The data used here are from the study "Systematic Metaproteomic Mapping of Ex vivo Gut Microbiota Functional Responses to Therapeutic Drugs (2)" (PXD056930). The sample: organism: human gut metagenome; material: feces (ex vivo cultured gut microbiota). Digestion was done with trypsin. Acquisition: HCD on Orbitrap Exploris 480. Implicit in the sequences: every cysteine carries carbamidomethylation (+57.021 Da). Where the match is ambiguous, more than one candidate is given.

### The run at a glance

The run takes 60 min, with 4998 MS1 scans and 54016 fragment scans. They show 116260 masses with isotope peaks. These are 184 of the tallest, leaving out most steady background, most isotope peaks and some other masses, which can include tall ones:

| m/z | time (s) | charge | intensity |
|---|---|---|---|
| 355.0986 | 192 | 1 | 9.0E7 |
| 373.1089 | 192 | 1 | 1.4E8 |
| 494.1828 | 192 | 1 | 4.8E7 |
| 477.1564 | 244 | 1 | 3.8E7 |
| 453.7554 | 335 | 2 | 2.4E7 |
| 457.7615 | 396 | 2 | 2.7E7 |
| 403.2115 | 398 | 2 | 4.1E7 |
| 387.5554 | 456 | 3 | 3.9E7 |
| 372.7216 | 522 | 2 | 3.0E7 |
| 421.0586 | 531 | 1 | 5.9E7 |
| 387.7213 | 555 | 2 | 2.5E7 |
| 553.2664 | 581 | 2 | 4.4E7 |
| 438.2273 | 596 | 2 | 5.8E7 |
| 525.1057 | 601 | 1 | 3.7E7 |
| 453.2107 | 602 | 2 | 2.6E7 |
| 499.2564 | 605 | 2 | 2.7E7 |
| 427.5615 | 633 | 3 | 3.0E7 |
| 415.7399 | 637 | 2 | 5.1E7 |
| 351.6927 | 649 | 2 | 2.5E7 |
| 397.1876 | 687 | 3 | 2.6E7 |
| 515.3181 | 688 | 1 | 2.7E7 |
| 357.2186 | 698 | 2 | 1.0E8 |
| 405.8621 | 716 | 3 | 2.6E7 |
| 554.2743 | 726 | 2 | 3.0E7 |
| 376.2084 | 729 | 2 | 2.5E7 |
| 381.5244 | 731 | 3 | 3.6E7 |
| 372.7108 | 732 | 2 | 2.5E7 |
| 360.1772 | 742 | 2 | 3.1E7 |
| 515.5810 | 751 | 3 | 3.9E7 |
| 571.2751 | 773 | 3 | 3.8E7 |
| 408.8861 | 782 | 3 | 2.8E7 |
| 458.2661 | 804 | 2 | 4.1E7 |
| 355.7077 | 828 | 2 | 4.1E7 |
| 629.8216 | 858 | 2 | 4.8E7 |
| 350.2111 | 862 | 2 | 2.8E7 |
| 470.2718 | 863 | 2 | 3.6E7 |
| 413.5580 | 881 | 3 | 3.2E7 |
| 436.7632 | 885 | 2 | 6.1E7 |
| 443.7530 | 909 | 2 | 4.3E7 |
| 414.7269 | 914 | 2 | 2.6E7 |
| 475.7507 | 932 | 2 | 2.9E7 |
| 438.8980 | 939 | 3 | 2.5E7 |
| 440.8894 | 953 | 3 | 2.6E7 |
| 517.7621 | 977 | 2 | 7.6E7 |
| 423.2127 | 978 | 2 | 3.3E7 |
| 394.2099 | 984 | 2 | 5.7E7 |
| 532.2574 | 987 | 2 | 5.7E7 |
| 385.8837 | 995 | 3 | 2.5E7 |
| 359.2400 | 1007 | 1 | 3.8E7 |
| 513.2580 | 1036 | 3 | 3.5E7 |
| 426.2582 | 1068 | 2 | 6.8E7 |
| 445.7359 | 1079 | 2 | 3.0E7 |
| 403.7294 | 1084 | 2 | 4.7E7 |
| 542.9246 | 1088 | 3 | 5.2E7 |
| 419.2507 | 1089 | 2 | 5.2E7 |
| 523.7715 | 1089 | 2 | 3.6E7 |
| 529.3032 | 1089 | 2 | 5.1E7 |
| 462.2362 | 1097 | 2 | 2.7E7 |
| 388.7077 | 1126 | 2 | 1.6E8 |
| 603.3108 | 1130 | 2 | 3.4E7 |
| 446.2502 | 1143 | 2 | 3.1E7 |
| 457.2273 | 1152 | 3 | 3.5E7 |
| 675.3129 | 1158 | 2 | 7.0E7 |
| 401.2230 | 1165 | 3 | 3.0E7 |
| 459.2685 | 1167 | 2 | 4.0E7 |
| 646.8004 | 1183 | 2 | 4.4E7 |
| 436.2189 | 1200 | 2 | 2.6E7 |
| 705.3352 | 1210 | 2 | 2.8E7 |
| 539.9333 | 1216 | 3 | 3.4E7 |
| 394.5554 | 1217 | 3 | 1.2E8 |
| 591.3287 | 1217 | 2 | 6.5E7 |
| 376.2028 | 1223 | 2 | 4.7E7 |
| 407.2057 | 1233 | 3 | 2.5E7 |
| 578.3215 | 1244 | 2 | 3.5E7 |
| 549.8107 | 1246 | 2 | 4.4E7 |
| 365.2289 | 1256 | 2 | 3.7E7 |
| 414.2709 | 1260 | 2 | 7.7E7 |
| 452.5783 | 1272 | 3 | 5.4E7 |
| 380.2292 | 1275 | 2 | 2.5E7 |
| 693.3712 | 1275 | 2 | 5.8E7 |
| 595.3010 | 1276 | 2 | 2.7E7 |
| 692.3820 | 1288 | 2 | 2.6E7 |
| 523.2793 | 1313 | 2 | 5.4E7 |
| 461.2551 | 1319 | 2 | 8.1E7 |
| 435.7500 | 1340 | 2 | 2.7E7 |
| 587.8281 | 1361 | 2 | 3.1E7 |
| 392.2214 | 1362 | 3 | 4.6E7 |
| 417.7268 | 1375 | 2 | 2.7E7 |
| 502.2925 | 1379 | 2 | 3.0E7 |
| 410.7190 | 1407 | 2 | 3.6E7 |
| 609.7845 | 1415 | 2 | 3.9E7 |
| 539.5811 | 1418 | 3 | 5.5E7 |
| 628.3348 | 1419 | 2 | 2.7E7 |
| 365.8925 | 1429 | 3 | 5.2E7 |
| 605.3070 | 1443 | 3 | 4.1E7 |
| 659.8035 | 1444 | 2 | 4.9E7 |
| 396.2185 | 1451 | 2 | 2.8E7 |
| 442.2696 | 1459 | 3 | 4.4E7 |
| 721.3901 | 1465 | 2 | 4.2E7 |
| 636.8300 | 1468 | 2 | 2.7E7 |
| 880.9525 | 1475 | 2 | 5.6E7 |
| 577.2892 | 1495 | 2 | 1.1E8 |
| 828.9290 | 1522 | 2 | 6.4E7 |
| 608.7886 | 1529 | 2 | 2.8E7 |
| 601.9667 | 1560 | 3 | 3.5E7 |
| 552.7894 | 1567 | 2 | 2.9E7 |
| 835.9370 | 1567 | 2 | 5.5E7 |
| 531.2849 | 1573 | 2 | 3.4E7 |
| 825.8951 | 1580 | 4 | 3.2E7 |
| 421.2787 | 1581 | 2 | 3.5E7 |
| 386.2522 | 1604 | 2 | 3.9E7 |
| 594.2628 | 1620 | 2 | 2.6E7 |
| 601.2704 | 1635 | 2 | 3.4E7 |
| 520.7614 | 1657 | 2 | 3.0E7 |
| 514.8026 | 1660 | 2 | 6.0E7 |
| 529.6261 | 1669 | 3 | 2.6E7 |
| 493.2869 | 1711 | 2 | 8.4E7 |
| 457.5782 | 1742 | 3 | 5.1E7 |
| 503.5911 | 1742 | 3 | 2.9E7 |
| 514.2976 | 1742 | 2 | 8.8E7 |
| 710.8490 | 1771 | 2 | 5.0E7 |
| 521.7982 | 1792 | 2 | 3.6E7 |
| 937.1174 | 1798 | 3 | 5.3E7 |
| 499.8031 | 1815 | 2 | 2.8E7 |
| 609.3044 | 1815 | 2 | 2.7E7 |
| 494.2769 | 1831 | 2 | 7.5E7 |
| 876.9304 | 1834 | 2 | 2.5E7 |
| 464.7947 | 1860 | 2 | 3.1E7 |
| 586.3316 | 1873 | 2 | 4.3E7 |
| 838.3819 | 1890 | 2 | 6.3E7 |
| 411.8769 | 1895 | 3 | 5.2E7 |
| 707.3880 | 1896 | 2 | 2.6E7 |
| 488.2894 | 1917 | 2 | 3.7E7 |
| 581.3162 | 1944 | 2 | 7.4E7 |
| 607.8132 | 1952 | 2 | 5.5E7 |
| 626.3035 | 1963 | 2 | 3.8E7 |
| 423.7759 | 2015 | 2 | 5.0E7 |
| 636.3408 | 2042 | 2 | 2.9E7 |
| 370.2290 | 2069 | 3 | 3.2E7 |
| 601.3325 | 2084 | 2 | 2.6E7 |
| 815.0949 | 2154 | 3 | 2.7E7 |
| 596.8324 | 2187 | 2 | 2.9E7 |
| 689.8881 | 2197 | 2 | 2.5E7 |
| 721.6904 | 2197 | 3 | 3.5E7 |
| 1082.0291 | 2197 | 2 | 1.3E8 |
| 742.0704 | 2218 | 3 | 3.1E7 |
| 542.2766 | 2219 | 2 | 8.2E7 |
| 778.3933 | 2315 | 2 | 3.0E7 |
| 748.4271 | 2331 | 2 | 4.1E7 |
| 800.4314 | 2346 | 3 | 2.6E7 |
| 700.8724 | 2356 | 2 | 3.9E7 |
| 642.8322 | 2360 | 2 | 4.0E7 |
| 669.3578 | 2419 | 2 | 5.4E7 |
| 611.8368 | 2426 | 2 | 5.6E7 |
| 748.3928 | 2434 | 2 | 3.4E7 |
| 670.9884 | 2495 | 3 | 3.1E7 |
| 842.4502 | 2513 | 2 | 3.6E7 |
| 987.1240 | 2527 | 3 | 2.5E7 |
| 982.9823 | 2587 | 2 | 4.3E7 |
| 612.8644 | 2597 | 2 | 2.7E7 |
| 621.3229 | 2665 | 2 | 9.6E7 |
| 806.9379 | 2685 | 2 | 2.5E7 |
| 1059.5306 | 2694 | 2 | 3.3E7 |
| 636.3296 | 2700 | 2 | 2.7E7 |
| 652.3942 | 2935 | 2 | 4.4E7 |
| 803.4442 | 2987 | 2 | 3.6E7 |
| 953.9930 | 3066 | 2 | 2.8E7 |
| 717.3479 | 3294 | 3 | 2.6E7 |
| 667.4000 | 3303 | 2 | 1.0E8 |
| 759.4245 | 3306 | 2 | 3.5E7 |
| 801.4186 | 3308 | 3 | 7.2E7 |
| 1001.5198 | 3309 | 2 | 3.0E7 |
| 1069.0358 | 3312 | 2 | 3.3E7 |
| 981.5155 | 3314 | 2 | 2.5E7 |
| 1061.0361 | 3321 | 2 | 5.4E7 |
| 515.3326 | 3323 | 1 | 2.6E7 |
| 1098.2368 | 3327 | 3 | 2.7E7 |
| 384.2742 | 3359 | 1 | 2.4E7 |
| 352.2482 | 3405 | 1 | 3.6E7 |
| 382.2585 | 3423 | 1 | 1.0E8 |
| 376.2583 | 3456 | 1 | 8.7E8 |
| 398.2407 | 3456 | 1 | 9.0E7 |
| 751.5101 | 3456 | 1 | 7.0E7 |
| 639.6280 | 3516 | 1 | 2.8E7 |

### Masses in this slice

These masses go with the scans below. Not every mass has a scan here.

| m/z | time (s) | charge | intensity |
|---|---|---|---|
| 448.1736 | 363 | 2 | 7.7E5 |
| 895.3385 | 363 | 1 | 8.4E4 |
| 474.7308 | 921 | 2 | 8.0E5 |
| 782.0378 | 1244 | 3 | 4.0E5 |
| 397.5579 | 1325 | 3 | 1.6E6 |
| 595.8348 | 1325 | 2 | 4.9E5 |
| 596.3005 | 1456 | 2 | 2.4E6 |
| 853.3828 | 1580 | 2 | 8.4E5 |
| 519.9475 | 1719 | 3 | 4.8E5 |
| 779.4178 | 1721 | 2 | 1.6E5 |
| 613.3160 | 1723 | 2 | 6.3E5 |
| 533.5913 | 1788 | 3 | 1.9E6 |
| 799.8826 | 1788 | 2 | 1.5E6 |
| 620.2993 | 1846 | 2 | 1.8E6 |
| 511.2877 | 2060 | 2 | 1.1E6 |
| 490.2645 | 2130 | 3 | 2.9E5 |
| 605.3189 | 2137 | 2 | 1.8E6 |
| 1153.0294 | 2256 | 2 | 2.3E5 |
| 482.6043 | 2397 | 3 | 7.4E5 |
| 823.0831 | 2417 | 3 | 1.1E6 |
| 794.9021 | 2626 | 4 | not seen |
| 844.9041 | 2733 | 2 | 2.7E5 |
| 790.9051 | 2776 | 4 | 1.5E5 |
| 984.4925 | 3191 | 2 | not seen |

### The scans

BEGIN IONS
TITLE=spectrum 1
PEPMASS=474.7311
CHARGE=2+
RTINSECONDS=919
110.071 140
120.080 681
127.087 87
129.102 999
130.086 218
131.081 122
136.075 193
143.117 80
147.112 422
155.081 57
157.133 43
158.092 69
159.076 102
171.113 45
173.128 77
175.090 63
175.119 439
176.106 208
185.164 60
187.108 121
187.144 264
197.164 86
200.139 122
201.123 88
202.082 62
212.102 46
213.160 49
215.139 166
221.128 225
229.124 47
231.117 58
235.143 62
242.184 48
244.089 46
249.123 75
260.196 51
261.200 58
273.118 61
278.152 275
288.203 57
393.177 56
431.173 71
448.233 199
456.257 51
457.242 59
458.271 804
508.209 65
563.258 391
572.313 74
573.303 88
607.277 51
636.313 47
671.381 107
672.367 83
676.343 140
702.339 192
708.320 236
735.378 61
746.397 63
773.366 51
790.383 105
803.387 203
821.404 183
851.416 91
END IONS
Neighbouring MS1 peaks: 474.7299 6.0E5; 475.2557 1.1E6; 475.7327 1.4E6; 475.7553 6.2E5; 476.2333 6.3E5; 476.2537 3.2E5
Best match: ASNIDAMAR
Estimated probability: 0.99
Peak assignments:
- a2, 131.081
- y1-NH3, 158.092
- b2, 159.076
- y1, 175.119
- b3, 273.118
- y4, 448.233
- y5, 563.258
- y6, 676.343
- y7-NH3, 773.366
- y7, 790.383
Probably mixed in: KLTVDDMK/2 at m/z 475.26, with y1 147.112, b2 242.184, y2 278.152, y3 393.177, y4 508.209, y5 607.277, y6 708.320, y7 821.404

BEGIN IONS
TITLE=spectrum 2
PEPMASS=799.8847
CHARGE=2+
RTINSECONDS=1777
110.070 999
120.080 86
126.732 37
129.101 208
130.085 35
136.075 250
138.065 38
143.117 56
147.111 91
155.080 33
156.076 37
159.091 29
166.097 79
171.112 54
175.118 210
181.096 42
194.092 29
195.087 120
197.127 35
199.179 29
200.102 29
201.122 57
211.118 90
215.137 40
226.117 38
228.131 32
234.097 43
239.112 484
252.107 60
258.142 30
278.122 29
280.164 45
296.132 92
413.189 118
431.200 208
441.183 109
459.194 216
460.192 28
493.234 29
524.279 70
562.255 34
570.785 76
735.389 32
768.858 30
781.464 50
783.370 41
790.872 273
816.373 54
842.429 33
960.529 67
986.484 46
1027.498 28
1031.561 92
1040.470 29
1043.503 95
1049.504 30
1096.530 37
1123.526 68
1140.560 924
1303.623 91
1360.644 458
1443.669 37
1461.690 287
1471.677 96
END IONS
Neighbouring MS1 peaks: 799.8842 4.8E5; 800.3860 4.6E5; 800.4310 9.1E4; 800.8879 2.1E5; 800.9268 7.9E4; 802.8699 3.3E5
Best match: HTGYPGGIYETTFR
Estimated probability: 0.99
Peak assignments:
- imm. H, 110.070
- imm. F, 120.080
- imm. Y, 136.075
- internal-GI-CO, 143.117
- internal-PG, 155.080
- internal-GI, 171.112
- y1, 175.118
- a2, 211.118
- internal-GGI, 228.131
- b2, 239.112
- b3-H2O, 278.122
- b3, 296.132
- a4, 431.200
- b4-H2O, 441.183
- b4, 459.194
- y4, 524.279
- y10 2+, 570.785
- b8, 783.370
- precursor-H2O 2+, 790.872
- y6, 816.373
- y8, 986.484
- y9, 1043.503
- y10-NH3, 1123.526
- y10, 1140.560
- y11, 1303.623
- y12, 1360.644
- y13-H2O, 1443.669
- y13, 1461.690

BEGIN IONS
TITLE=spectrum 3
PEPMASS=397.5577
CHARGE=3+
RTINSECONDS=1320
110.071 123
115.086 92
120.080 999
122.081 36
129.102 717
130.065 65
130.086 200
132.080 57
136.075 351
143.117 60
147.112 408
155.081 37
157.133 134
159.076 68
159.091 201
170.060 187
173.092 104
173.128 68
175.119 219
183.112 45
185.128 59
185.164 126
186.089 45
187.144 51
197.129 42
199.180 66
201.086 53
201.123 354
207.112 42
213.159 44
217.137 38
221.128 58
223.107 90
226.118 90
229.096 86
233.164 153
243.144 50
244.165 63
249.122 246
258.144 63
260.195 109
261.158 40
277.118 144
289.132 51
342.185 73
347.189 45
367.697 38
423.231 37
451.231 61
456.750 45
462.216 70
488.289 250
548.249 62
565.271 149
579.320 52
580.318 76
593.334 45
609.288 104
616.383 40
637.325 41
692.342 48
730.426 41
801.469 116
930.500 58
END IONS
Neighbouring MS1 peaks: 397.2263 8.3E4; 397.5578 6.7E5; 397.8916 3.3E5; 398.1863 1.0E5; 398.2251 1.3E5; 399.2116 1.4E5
Best match: IFEANKPMLK
Estimated probability: 0.99
Peak assignments:
- imm. F, 120.080
- y1-H2O, 129.102
- y1-NH3, 130.086
- y1, 147.112
- a2, 233.164
- y2, 260.195
- b2, 261.158
- internal-PML, 342.185
- y8-H2O 2+, 456.750
- y4, 488.289
- y5, 616.383
- y6, 730.426
- y7, 801.469
- y8, 930.500

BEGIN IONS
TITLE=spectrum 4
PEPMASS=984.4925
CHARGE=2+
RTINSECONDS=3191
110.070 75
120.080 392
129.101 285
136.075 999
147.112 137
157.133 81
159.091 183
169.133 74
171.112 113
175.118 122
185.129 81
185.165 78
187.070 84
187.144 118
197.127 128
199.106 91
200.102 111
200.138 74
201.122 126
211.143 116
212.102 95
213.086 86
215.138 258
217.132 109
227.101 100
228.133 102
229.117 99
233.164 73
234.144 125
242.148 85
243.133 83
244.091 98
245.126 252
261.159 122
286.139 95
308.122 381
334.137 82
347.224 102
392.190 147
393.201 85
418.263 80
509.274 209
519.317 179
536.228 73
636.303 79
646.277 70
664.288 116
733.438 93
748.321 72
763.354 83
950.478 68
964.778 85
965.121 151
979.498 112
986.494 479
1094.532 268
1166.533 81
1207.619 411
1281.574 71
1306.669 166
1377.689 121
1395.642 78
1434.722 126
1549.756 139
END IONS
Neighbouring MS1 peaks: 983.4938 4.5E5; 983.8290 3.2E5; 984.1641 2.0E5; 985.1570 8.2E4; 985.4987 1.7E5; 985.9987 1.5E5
Best match: unidentified

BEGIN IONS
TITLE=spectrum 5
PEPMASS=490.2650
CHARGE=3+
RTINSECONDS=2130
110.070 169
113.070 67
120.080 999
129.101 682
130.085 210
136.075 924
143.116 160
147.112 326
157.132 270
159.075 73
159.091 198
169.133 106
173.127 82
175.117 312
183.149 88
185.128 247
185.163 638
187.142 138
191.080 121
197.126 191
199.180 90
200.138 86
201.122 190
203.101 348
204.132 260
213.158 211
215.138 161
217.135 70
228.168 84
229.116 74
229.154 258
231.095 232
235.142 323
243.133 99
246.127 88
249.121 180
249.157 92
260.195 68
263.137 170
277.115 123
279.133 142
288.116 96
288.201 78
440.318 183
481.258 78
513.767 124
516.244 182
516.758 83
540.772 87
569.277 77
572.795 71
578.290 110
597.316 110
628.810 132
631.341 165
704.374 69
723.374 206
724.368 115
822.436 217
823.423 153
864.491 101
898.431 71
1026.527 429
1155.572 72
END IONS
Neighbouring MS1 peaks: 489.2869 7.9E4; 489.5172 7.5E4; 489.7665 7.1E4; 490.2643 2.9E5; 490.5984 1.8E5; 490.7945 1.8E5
Best match: VLTEGFVSRFEGK
Estimated probability: 0.99
Peak assignments:
- imm. F, 120.080
- y1-H2O, 129.101
- y1-NH3, 130.085
- y1, 147.112
- a2, 185.163
- y2, 204.132
- b2, 213.158
- internal-TEG, 288.116
- y9 2+, 513.767
- y10-H2O 2+, 569.277
- y10 2+, 578.290
- y11 2+, 628.810
- y6, 723.374
- y7, 822.436
- y9, 1026.527
- y10, 1155.572

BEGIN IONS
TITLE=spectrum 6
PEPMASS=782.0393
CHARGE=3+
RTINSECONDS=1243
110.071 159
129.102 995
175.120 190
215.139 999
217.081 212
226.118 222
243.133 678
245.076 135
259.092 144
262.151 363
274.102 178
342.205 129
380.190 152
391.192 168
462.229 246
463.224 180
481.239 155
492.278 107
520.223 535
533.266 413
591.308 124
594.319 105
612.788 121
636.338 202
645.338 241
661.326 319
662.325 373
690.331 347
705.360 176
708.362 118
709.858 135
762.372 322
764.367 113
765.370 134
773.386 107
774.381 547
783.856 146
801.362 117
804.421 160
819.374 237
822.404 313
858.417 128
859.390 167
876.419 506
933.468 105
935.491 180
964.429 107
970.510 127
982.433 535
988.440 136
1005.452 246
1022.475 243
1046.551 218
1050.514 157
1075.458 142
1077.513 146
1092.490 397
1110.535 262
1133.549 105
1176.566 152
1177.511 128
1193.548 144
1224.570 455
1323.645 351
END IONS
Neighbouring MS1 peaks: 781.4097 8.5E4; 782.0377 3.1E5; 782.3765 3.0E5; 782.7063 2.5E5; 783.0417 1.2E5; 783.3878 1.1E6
Best match: LEHTINNLDNVSENTTSAESR
Estimated probability: 0.99
Peak assignments:
- imm. H, 110.071
- y1, 175.120
- a2, 215.139
- b2, 243.133
- y2, 262.151
- b3, 380.190
- y3, 391.192
- y4, 462.229
- b4-H2O, 463.224
- b4, 481.239
- b5, 594.319
- b6, 708.362
- b7, 822.404
- b8, 935.491
- b9, 1050.514

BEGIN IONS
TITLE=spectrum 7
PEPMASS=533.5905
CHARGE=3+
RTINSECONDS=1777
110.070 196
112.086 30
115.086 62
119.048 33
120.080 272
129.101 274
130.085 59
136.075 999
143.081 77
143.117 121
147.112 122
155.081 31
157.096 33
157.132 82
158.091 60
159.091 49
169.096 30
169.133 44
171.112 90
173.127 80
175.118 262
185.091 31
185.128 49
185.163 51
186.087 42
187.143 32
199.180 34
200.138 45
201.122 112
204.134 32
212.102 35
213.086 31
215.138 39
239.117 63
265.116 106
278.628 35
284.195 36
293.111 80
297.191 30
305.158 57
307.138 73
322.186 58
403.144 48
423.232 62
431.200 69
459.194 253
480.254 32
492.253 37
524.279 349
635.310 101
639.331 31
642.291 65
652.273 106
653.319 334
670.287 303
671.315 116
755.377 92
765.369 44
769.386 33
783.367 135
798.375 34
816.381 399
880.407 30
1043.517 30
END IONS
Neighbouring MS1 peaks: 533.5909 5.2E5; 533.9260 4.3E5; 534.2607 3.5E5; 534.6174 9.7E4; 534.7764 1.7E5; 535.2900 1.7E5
The same neutral mass as scan 2, in a different charge state and at about the same time. Recurring here: scan 2's b2, b4, b8, y1, y4, y6 and y9.
Best match: HTGYPGGIYETTFR
Estimated probability: 0.99
Peak assignments:
- imm. H, 110.070
- imm. R-NH3, 112.086
- imm. F, 120.080
- imm. Y, 136.075
- internal-GI-CO, 143.117
- internal-PG, 155.081
- y1-NH3, 158.091
- internal-GI, 171.112
- y1, 175.118
- internal-PGG, 212.102
- b2, 239.117
- internal-YE-CO, 265.116
- b5 2+, 278.628
- internal-YE, 293.111
- y2-NH3, 305.158
- b6 2+, 307.138
- y2, 322.186
- y3, 423.232
- a4, 431.200
- b4, 459.194
- y4, 524.279
- y5-H2O, 635.310
- a7, 642.291
- b7-H2O, 652.273
- y5, 653.319
- b7, 670.287
- a8, 755.377
- b8-H2O, 765.369
- b8, 783.367
- y6-H2O, 798.375
- y6, 816.381
- y9, 1043.517

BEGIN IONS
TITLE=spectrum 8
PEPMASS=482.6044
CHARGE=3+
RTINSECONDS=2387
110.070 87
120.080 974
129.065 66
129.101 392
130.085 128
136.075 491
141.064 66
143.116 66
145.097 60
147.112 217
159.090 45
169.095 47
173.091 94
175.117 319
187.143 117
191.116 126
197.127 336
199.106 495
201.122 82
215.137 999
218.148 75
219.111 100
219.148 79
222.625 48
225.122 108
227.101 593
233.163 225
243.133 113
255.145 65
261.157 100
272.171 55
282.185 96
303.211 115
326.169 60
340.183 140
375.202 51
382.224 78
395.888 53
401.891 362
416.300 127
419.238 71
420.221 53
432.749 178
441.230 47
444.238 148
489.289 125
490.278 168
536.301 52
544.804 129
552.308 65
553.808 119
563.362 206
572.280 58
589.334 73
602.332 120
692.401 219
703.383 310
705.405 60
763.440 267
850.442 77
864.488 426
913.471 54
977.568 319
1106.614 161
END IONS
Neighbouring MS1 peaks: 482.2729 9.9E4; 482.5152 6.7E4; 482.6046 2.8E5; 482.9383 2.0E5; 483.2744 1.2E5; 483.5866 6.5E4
Best match: ELPELTAEFIKR
Estimated probability: 0.99
Peak assignments:
- imm. F, 120.080
- internal-TA-CO, 145.097
- internal-TA, 173.091
- y1, 175.117
- internal-PE-CO, 199.106
- a2, 215.137
- b2-H2O, 225.122
- internal-PE, 227.101
- internal-FI-CO, 233.163
- b2, 243.133
- internal-FI, 261.157
- y4 2+, 282.185
- y2, 303.211
- b3, 340.183
- y6 2+, 382.224
- y10 3+, 401.891
- y3, 416.300
- y7 2+, 432.749
- internal-PELT, 441.230
- y8 2+, 489.289
- y9-H2O 2+, 544.804
- y9 2+, 553.808
- y4, 563.362
- y10 2+, 602.332
- y5, 692.401
- y6, 763.440
- y7, 864.488
- y8, 977.568
- y9, 1106.614

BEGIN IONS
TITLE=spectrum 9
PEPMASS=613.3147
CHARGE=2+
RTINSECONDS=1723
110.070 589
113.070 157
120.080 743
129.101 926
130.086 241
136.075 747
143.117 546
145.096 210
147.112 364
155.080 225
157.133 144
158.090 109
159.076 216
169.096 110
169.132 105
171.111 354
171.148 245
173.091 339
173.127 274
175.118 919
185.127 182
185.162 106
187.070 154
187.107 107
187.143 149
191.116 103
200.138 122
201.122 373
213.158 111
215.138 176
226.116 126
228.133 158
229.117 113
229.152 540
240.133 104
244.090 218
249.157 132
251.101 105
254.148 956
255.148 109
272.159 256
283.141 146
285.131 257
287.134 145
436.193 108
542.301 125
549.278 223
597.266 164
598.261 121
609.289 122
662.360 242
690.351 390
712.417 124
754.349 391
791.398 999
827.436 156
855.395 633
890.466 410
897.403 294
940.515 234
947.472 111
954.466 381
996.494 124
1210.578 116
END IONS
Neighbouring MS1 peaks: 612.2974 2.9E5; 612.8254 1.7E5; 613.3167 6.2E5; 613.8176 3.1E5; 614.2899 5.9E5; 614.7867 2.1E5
Best match: ATVVTGVEM(ox)FR
Estimated probability: 0.99
Peak assignments:
- imm. F, 120.080
- a2, 145.096
- b2-H2O, 155.080
- y1-NH3, 158.090
- b2, 173.091
- y1, 175.118
- b3-H2O, 254.148
- b3, 272.159
- y4, 598.261
- y6-CH4SO, 690.351
- y6, 754.349
- y7, 855.395
- y8-CH4SO, 890.466
- y8, 954.466
Probably mixed in: ASDYEILTCR/2 at m/z 614.29, with b2 159.076, y3 436.193, y4 549.278, y5 662.360, y6 791.398

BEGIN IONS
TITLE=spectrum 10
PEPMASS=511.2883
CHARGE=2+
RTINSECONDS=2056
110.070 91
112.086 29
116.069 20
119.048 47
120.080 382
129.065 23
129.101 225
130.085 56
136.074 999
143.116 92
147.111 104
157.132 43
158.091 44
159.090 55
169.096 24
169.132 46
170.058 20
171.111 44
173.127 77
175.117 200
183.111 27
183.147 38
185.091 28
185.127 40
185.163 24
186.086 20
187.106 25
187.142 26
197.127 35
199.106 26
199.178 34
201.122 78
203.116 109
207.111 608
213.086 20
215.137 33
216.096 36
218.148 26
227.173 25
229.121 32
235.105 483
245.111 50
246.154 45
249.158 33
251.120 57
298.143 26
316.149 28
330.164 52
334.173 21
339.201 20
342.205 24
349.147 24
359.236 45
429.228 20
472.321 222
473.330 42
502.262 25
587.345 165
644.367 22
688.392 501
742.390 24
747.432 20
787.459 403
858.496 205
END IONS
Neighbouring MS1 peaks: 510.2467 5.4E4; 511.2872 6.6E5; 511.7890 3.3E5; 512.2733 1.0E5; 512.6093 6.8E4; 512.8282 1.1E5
Best match: YAVTDLIAR
Estimated probability: 0.99
Peak assignments:
- imm. R-NH3, 112.086
- imm. Y, 136.074
- internal-AV-CO, 143.116
- internal-IA-CO, 157.132
- y1-NH3, 158.091
- internal-AV, 171.111
- internal-VT-CO, 173.127
- y1, 175.117
- internal-VT-H2O, 183.111
- internal-IA, 185.127
- internal-LI-CO, 199.178
- internal-VT, 201.122
- a2, 207.111
- internal-LI, 227.173
- b2, 235.105
- y2, 246.154
- internal-VTD, 316.149
- internal-TDL, 330.164
- b3, 334.173
- y3, 359.236
- internal-VTDL, 429.228
- y4, 472.321
- y5, 587.345
- y6, 688.392
- y7, 787.459
- y8, 858.496

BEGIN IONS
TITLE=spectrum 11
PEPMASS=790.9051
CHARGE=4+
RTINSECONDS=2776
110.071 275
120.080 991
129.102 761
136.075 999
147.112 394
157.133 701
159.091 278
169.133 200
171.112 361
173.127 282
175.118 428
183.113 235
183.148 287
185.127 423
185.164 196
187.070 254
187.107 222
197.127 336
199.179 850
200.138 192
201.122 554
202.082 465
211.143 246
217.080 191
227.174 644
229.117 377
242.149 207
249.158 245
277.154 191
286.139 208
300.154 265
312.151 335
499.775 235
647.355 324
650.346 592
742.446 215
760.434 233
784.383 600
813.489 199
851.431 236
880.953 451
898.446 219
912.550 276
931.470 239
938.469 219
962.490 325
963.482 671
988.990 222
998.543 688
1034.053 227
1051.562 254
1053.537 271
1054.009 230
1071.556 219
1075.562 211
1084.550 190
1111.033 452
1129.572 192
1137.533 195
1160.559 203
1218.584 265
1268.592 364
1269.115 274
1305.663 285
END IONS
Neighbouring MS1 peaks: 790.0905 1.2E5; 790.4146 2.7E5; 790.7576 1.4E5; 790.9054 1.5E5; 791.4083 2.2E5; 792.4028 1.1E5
Best match: ILIGEVTN(deam)VDESEPFAHEKLSPTLAMYR
Estimated probability: 0.45
Other possibilities: ILIGEVTNVDESEPFAHEKLSPTLAMYR via the M+1 peak 0.40
Peak assignments (best match):
- imm. H, 110.071
- imm. F, 120.080
- imm. Y, 136.075
- y1, 175.118
- a2, 199.179
- b2, 227.174
- internal-GEV, 286.139
- internal-IGE, 300.154
- y7, 851.431
- y15 2+, 880.953
- y8, 938.469
- y17 2+, 988.990
- y9, 1051.562
- y19 2+, 1111.033
- y20 2+, 1160.559
- y22 2+, 1268.592

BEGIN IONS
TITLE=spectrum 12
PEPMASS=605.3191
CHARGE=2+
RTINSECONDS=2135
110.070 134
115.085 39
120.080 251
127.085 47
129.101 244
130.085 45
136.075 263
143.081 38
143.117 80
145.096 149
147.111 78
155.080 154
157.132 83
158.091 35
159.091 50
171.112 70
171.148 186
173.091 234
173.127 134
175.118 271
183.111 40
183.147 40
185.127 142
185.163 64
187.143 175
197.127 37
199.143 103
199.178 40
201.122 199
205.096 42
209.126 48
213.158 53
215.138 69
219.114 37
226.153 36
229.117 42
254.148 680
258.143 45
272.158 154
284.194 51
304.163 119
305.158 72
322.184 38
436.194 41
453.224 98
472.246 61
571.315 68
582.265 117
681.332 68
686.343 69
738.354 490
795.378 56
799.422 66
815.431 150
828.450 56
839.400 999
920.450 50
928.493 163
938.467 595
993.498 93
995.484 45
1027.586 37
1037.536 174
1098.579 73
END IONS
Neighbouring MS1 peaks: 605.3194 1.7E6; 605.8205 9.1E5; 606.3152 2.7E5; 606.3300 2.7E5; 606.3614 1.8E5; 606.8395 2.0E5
Compared with scan 9, this peptide measures about 15.99 Da lighter. Shared peaks include that scan's b2, b3 and y1. Shifted by that mass: scan 9's y4 to 582.265, y6 to 738.354, y7 to 839.400, y8 to 938.467.
Best match: ATVVTGVEMFR
Estimated probability: 0.99
Peak assignments:
- imm. F, 120.080
- a2, 145.096
- b2-H2O, 155.080
- y1-NH3, 158.091
- internal-VV-CO, 171.148
- b2, 173.091
- internal-TV-CO, 173.127
- y1, 175.118
- internal-TV-H2O, 183.111
- internal-VV, 199.143
- internal-TV, 201.122
- internal-VE, 229.117
- b3-H2O, 254.148
- internal-VTG, 258.143
- b3, 272.158
- y2-NH3, 305.158
- y2, 322.184
- y3-NH3, 436.194
- y3, 453.224
- y4, 582.265
- y5, 681.332
- y6, 738.354
- y7, 839.400
- y8-H2O, 920.450
- y8, 938.467
- y9, 1037.536

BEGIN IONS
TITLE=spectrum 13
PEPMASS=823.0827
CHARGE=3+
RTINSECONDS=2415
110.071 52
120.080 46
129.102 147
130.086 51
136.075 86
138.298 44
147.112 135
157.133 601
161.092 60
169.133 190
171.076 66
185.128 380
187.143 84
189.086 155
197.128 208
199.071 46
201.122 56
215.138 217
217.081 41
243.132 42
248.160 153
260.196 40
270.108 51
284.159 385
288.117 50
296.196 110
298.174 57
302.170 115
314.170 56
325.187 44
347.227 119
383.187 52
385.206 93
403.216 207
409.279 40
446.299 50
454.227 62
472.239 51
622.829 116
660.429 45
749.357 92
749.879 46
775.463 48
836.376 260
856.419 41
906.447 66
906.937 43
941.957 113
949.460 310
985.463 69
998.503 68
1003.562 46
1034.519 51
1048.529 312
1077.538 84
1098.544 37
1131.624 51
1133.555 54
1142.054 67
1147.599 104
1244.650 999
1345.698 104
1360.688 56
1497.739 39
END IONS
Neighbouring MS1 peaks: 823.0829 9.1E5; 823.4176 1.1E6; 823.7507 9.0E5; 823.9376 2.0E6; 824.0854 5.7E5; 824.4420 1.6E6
Best match: ALESAIANAEHNDGADIDTLVVTK
Estimated probability: 0.99
Peak assignments:
- imm. H, 110.071
- y1-H2O, 129.102
- y1-NH3, 130.086
- y1, 147.112
- a2, 157.133
- b2, 185.128
- y4-NH3 2+, 215.138
- y2, 248.160
- internal-ESA-H2O, 270.108
- internal-ESA, 288.117
- b3, 314.170
- y3, 347.227
- b4-H2O, 383.187
- y4, 446.299
- b5-H2O, 454.227
- b5, 472.239
- y6, 660.429
- y7, 775.463
- y17 2+, 906.447
- y18 2+, 941.957
- y19 2+, 998.503
- y9, 1003.562
- y21 2+, 1077.538
- y11, 1131.624
- y22 2+, 1142.054
- y13, 1360.688
- y14, 1497.739

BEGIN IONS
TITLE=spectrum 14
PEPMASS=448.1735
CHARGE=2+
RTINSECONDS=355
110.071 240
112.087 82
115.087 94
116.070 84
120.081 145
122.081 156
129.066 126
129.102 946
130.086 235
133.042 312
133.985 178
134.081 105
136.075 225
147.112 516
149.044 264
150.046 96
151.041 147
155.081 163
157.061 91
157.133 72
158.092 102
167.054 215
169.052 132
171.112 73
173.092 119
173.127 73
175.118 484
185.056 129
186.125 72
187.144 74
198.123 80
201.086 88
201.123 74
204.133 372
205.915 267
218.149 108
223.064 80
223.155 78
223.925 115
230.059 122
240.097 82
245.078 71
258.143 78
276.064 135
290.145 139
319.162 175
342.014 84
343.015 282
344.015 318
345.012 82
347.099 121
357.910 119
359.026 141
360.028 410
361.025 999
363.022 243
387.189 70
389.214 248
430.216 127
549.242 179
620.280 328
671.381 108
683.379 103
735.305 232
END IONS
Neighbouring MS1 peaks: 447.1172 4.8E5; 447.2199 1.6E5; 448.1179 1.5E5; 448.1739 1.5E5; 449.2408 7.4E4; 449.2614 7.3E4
Best match: CDACVDR
Estimated probability: 0.99
Peak assignments:
- imm. R-NH3, 112.087
- a1, 133.042
- y1-NH3, 158.092
- y1, 175.118
- b2, 276.064
- y2, 290.145
- b3, 347.099
- y3, 389.214
- y4, 549.242
- y5, 620.280
- y6, 735.305

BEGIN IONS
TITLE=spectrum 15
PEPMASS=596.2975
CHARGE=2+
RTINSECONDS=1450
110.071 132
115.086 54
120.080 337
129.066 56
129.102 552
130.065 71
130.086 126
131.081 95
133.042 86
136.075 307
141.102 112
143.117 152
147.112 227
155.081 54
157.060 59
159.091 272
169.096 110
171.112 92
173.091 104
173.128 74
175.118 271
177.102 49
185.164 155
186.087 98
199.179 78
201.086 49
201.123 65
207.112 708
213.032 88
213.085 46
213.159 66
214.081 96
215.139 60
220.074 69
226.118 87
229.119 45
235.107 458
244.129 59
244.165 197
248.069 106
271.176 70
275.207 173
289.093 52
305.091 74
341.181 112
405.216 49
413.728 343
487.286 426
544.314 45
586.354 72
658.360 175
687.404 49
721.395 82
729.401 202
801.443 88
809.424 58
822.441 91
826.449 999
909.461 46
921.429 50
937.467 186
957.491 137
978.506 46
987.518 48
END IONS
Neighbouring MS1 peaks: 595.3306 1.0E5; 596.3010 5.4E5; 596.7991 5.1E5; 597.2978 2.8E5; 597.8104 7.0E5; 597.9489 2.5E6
Best match: SFMPANQQIR
Estimated probability: 0.99
Peak assignments:
- imm. F, 120.080
- internal-PA-CO, 141.102
- internal-PA, 169.096
- y1, 175.118
- internal-AN, 186.087
- a2, 207.112
- b2, 235.107
- y2-NH3, 271.176
- y7-NH3 2+, 405.216
- y7 2+, 413.728
- y4, 544.314
- y5, 658.360
- y6, 729.401
- y7-NH3, 809.424
- y7, 826.449
- y8, 957.491

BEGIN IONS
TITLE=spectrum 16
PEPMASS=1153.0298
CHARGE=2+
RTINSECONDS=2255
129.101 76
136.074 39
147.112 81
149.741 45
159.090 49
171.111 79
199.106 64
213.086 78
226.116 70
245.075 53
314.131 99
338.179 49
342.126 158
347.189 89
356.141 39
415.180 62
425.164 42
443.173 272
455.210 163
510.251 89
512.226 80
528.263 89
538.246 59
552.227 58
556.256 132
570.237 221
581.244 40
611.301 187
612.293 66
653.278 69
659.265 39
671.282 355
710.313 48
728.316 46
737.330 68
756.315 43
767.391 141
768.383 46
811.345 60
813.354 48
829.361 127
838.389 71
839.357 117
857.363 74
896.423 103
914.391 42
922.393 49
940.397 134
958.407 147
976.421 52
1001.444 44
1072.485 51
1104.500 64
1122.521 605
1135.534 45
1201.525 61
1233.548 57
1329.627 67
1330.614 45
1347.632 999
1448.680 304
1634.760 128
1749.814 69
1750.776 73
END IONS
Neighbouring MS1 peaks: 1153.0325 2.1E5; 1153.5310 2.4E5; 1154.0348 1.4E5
Best match: TPDELDWTPQPEEGVTYAEK
Estimated probability: 0.99
Peak assignments:
- y1-H2O, 129.101
- imm. Y, 136.074
- y1, 147.112
- imm. W, 159.090
- a2, 171.111
- b2, 199.106
- internal-PD, 213.086
- internal-PQ, 226.116
- internal-DE, 245.075
- b3, 314.131
- internal-PDE, 342.126
- y3, 347.189
- internal-PEE, 356.141
- a4, 415.180
- b4-H2O, 425.164
- b4, 443.173
- internal-PDEL, 455.210
- y4, 510.251
- a5, 528.263
- b5-H2O, 538.246
- b5, 556.256
- internal-PDELD, 570.237
- y5, 611.301
- b6-H2O, 653.278
- b6, 671.282
- internal-PDELDW, 756.315
- y7, 767.391
- a7, 829.361
- b7-H2O, 839.357
- b7, 857.363
- y8, 896.423
- b8-H2O, 940.397
- b8, 958.407
- y10-H2O, 1104.500
- y10, 1122.521
- y11-NH3, 1233.548
- y12-H2O, 1329.627
- y12-NH3, 1330.614
- y12, 1347.632
- y13, 1448.680
- y14, 1634.760

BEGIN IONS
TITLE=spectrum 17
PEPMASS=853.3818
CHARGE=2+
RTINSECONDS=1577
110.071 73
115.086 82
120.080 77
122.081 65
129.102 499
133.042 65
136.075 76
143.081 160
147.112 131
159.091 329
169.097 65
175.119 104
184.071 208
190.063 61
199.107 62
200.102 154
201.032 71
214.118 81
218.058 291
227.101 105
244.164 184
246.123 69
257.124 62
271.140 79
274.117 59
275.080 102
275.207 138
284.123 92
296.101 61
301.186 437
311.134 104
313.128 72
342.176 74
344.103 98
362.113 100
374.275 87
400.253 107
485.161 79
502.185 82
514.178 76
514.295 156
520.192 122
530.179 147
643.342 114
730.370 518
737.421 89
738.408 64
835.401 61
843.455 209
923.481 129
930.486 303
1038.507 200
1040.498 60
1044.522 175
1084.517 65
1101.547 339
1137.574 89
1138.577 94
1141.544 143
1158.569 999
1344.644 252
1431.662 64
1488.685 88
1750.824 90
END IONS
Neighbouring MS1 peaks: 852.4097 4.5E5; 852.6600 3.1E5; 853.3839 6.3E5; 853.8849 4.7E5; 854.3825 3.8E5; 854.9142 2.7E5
Best match: GCGSWGGNSISENVGPK
Estimated probability: 0.99
Peak assignments:
- y1-H2O, 129.102
- imm. C(cam), 133.042
- y1, 147.112
- imm. W, 159.091
- a2, 190.063
- internal-NV, 214.118
- b2, 218.058
- y2, 244.164
- internal-SW-CO, 246.123
- internal-NVG, 271.140
- internal-SW, 274.117
- b3, 275.080
- y3, 301.186
- b4-H2O, 344.103
- b4, 362.113
- y4, 400.253
- y5, 514.295
- b5-H2O, 530.179
- y6, 643.342
- y7, 730.370
- y8, 843.455
- y9, 930.486
- y10, 1044.522
- y11-NH3, 1084.517
- y11, 1101.547
- y12-NH3, 1141.544
- y12, 1158.569
- y13, 1344.644

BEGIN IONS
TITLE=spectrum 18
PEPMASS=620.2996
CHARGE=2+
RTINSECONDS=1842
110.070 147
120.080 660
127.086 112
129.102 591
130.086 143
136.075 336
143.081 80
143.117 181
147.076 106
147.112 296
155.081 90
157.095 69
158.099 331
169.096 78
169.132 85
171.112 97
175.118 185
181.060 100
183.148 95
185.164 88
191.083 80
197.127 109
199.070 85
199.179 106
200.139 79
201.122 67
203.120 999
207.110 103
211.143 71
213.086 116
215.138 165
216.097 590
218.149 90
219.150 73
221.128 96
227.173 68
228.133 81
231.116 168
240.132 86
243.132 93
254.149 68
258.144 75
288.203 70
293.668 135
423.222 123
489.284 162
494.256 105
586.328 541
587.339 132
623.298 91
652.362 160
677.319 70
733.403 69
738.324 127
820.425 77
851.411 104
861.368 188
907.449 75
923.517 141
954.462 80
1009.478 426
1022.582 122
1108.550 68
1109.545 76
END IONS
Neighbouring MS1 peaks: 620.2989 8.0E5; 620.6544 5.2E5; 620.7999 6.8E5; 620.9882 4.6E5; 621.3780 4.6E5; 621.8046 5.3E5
Best match: MVGTIDEAFEK
Estimated probability: 0.99
Peak assignments:
- imm. F, 120.080
- y1-H2O, 129.102
- y1-NH3, 130.086
- y1, 147.112
- a2, 203.120
- b2, 231.116
- y2-H2O, 258.144
- y3, 423.222
- y4, 494.256
- y5, 623.298
- y6, 738.324
- y7, 851.411
- y9, 1009.478
- y10, 1108.550
- y10 iso1, 1109.545

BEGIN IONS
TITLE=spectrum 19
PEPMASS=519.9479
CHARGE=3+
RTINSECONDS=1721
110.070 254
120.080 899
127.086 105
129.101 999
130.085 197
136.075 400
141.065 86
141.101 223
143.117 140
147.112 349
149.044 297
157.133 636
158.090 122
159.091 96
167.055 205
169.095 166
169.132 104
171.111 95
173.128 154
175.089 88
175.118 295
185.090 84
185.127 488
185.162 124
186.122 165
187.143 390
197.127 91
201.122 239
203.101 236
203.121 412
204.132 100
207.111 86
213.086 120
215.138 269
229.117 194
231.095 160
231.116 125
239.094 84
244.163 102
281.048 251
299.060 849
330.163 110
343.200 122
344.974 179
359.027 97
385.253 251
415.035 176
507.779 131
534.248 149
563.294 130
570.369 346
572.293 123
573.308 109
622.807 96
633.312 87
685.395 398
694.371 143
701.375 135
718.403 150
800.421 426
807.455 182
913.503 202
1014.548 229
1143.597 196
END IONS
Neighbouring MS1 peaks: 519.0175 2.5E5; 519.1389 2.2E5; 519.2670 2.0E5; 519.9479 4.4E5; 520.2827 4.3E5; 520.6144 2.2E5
Best match: LAMVETLDN(deam)GKPIR
Estimated probability: 0.99
Peak assignments:
- a2, 157.133
- y1-NH3, 158.090
- y1, 175.118
- b2, 185.127
- internal-VET, 330.163
- y6 2+, 343.200
- y3, 385.253
- y9 2+, 507.779
- y10-H2O 2+, 563.294
- y5, 570.369
- y6, 685.395
- y7, 800.421
- y8, 913.503
- y9, 1014.548
- y10, 1143.597

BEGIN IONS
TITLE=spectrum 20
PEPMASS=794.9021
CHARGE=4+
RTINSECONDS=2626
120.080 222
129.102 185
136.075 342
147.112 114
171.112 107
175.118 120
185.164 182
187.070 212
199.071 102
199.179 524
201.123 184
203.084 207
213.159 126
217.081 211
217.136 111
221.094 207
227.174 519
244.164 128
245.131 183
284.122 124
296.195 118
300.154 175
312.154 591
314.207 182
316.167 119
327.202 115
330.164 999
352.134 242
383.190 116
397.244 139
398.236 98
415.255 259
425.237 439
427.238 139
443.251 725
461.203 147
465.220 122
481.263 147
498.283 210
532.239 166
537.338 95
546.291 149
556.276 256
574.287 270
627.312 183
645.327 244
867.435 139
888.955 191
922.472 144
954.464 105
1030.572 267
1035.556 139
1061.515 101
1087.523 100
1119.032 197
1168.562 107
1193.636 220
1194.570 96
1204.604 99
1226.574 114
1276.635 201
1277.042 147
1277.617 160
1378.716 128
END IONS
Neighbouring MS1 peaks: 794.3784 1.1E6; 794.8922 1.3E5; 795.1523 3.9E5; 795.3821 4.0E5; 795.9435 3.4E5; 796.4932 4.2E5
Best match: ILIGEVTN(deam)VDESEPFAHEKLSPTLAM(ox)YR
Estimated probability: 0.50
Other possibilities: ILIGEVTNVDESEPFAHEKLSPTLAM(ox)YR via the M+1 peak 0.40
Peak assignments (best match):
- imm. F, 120.080
- imm. Y, 136.075
- y1, 175.118
- a2, 199.179
- b2, 227.174
- y7, 867.435
- y15 2+, 888.955
- y8, 954.464
- y18 2+, 1061.515
- y19 2+, 1119.032
- y20 2+, 1168.562

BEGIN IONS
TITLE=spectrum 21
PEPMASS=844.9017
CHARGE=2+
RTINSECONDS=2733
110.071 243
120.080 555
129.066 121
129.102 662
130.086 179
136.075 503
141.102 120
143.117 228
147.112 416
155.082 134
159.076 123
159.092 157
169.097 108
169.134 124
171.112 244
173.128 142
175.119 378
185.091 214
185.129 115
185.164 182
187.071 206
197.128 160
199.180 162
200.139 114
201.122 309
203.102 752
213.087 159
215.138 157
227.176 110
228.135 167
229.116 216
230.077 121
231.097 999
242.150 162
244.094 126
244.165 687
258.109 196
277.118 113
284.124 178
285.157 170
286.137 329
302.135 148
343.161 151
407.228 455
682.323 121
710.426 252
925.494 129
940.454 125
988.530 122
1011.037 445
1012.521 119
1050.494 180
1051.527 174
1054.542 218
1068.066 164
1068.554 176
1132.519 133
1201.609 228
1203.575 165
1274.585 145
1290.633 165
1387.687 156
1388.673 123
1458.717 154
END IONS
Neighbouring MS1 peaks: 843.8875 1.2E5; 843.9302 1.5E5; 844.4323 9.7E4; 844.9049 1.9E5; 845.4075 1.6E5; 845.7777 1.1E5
Best match: TEAGEFEEYLIYPK
Estimated probability: 0.99
Peak assignments:
- imm. F, 120.080
- internal-AG, 129.066
- y1-H2O, 129.102
- y1-NH3, 130.086
- imm. Y, 136.075
- y1, 147.112
- internal-GE-CO, 159.076
- internal-GE, 187.071
- internal-LI-CO, 199.180
- a2, 203.102
- b2-H2O, 213.087
- internal-LI, 227.176
- b2, 231.097
- y2, 244.165
- internal-EAG, 258.109
- internal-EF, 277.118
- b3-H2O, 284.124
- b3, 302.135
- y3, 407.228
- y7, 925.494
- y8, 1054.542
- y9, 1201.609
- y11, 1387.687
- y12, 1458.717

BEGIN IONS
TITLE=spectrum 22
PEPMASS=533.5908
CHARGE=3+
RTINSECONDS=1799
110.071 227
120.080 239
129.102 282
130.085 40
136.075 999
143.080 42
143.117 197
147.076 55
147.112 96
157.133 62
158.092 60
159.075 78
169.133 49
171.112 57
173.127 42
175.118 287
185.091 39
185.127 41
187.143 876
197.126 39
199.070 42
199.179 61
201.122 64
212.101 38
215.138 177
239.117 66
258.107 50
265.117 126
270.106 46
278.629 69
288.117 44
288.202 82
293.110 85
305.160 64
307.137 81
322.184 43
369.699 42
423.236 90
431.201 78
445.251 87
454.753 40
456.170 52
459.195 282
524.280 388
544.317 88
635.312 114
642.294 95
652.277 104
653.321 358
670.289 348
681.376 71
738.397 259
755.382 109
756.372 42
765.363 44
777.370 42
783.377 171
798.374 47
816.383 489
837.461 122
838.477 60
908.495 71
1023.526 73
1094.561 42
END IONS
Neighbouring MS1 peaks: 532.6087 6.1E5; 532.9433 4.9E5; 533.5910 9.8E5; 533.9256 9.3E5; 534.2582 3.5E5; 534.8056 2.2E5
The same precursor as scan 7 and at about the same time. The peaks in common include scan 7's b7, b8, y1, y2, y3, y4, y5 and y6.
Best match: HTGYPGGIYETTFR
Estimated probability: 0.99
Peak assignments:
- imm. H, 110.071
- imm. F, 120.080
- imm. Y, 136.075
- internal-GI-CO, 143.117
- y1-NH3, 158.092
- internal-TG, 159.075
- internal-GI, 171.112
- y1, 175.118
- internal-PGG, 212.101
- b2, 239.117
- internal-YE-CO, 265.117
- b5 2+, 278.629
- internal-YE, 293.110
- y2-NH3, 305.160
- b6 2+, 307.137
- y2, 322.184
- y3, 423.236
- a4, 431.201
- b4, 459.195
- y4, 524.280
- y5-H2O, 635.312
- a7, 642.294
- b7-H2O, 652.277
- y5, 653.321
- b7, 670.289
- a8, 755.382
- b8-H2O, 765.363
- b8, 783.377
- y6-H2O, 798.374
- y6, 816.383
Probably mixed in: TIESAADAVGHVAAGAR/3 at m/z 532.61, with b2 215.138, y5 445.251, y6 544.317, y7 681.376, y8 738.397, y9 837.461, y10 908.495, y11 1023.526, y12 1094.561

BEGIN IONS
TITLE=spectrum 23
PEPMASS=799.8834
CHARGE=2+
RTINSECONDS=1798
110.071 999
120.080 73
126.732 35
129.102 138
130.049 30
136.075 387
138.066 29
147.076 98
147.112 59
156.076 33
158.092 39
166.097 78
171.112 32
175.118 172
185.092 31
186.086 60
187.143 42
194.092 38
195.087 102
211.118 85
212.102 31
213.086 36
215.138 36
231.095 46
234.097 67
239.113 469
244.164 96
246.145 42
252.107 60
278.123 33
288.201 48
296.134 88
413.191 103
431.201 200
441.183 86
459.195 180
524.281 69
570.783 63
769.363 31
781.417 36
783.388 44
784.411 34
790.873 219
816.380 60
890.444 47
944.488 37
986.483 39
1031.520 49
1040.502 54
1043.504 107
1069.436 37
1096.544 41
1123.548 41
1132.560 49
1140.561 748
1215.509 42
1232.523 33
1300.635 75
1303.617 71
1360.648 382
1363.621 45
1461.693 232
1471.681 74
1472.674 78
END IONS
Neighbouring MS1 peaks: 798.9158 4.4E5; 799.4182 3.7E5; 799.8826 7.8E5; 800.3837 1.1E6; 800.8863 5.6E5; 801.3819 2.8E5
Same neutral mass as scan 22, in a different charge state and at about the same time. The peaks in common include that scan's b2, b4, y1, y4 and y6.
Best match: HTGYPGGIYETTFR
Estimated probability: 0.99
Peak assignments:
- imm. H, 110.071
- imm. F, 120.080
- imm. Y, 136.075
- y1-NH3, 158.092
- internal-GI, 171.112
- y1, 175.118
- a2, 211.118
- internal-PGG, 212.102
- internal-ET-H2O, 213.086
- internal-ET, 231.095
- b2, 239.113
- b3-H2O, 278.123
- b3, 296.134
- a4, 431.201
- b4-H2O, 441.183
- b4, 459.195
- y4, 524.281
- y10 2+, 570.783
- precursor-H2O 2+, 790.873
- y6, 816.380
- y8, 986.483
- y9, 1043.504
- y10-NH3, 1123.548
- y10, 1140.561
- y11, 1303.617
- y12, 1360.648
- y13, 1461.693

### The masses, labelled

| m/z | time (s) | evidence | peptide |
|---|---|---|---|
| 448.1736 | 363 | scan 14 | CDACVDR |
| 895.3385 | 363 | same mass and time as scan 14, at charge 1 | CDACVDR |
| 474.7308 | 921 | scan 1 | ASNIDAMAR |
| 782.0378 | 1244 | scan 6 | LEHTINNLDNVSENTTSAESR |
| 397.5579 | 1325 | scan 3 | IFEANKPMLK |
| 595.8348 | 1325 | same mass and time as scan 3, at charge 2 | IFEANKPMLK |
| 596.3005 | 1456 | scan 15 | SFMPANQQIR |
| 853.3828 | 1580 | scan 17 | GCGSWGGNSISENVGPK |
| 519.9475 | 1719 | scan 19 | LAMVETLDN(deam)GKPIR |
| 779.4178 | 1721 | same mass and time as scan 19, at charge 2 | LAMVETLDN(deam)GKPIR |
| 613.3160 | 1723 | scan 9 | ATVVTGVEM(ox)FR |
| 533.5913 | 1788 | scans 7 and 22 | HTGYPGGIYETTFR |
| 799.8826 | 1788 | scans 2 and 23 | HTGYPGGIYETTFR |
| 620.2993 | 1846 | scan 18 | MVGTIDEAFEK |
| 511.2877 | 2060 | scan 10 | YAVTDLIAR |
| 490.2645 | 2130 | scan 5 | VLTEGFVSRFEGK |
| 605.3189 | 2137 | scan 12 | ATVVTGVEMFR |
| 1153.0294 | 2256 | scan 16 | TPDELDWTPQPEEGVTYAEK |
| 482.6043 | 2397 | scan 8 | ELPELTAEFIKR |
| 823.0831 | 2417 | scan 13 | ALESAIANAEHNDGADIDTLVVTK |
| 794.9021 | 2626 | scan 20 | ILIGEVTN(deam)VDESEPFAHEKLSPTLAM(ox)YR (uncertain) |
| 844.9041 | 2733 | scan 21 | TEAGEFEEYLIYPK |
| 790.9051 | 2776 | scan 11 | ILIGEVTN(deam)VDESEPFAHEKLSPTLAMYR (uncertain) |
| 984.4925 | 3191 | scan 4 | no label |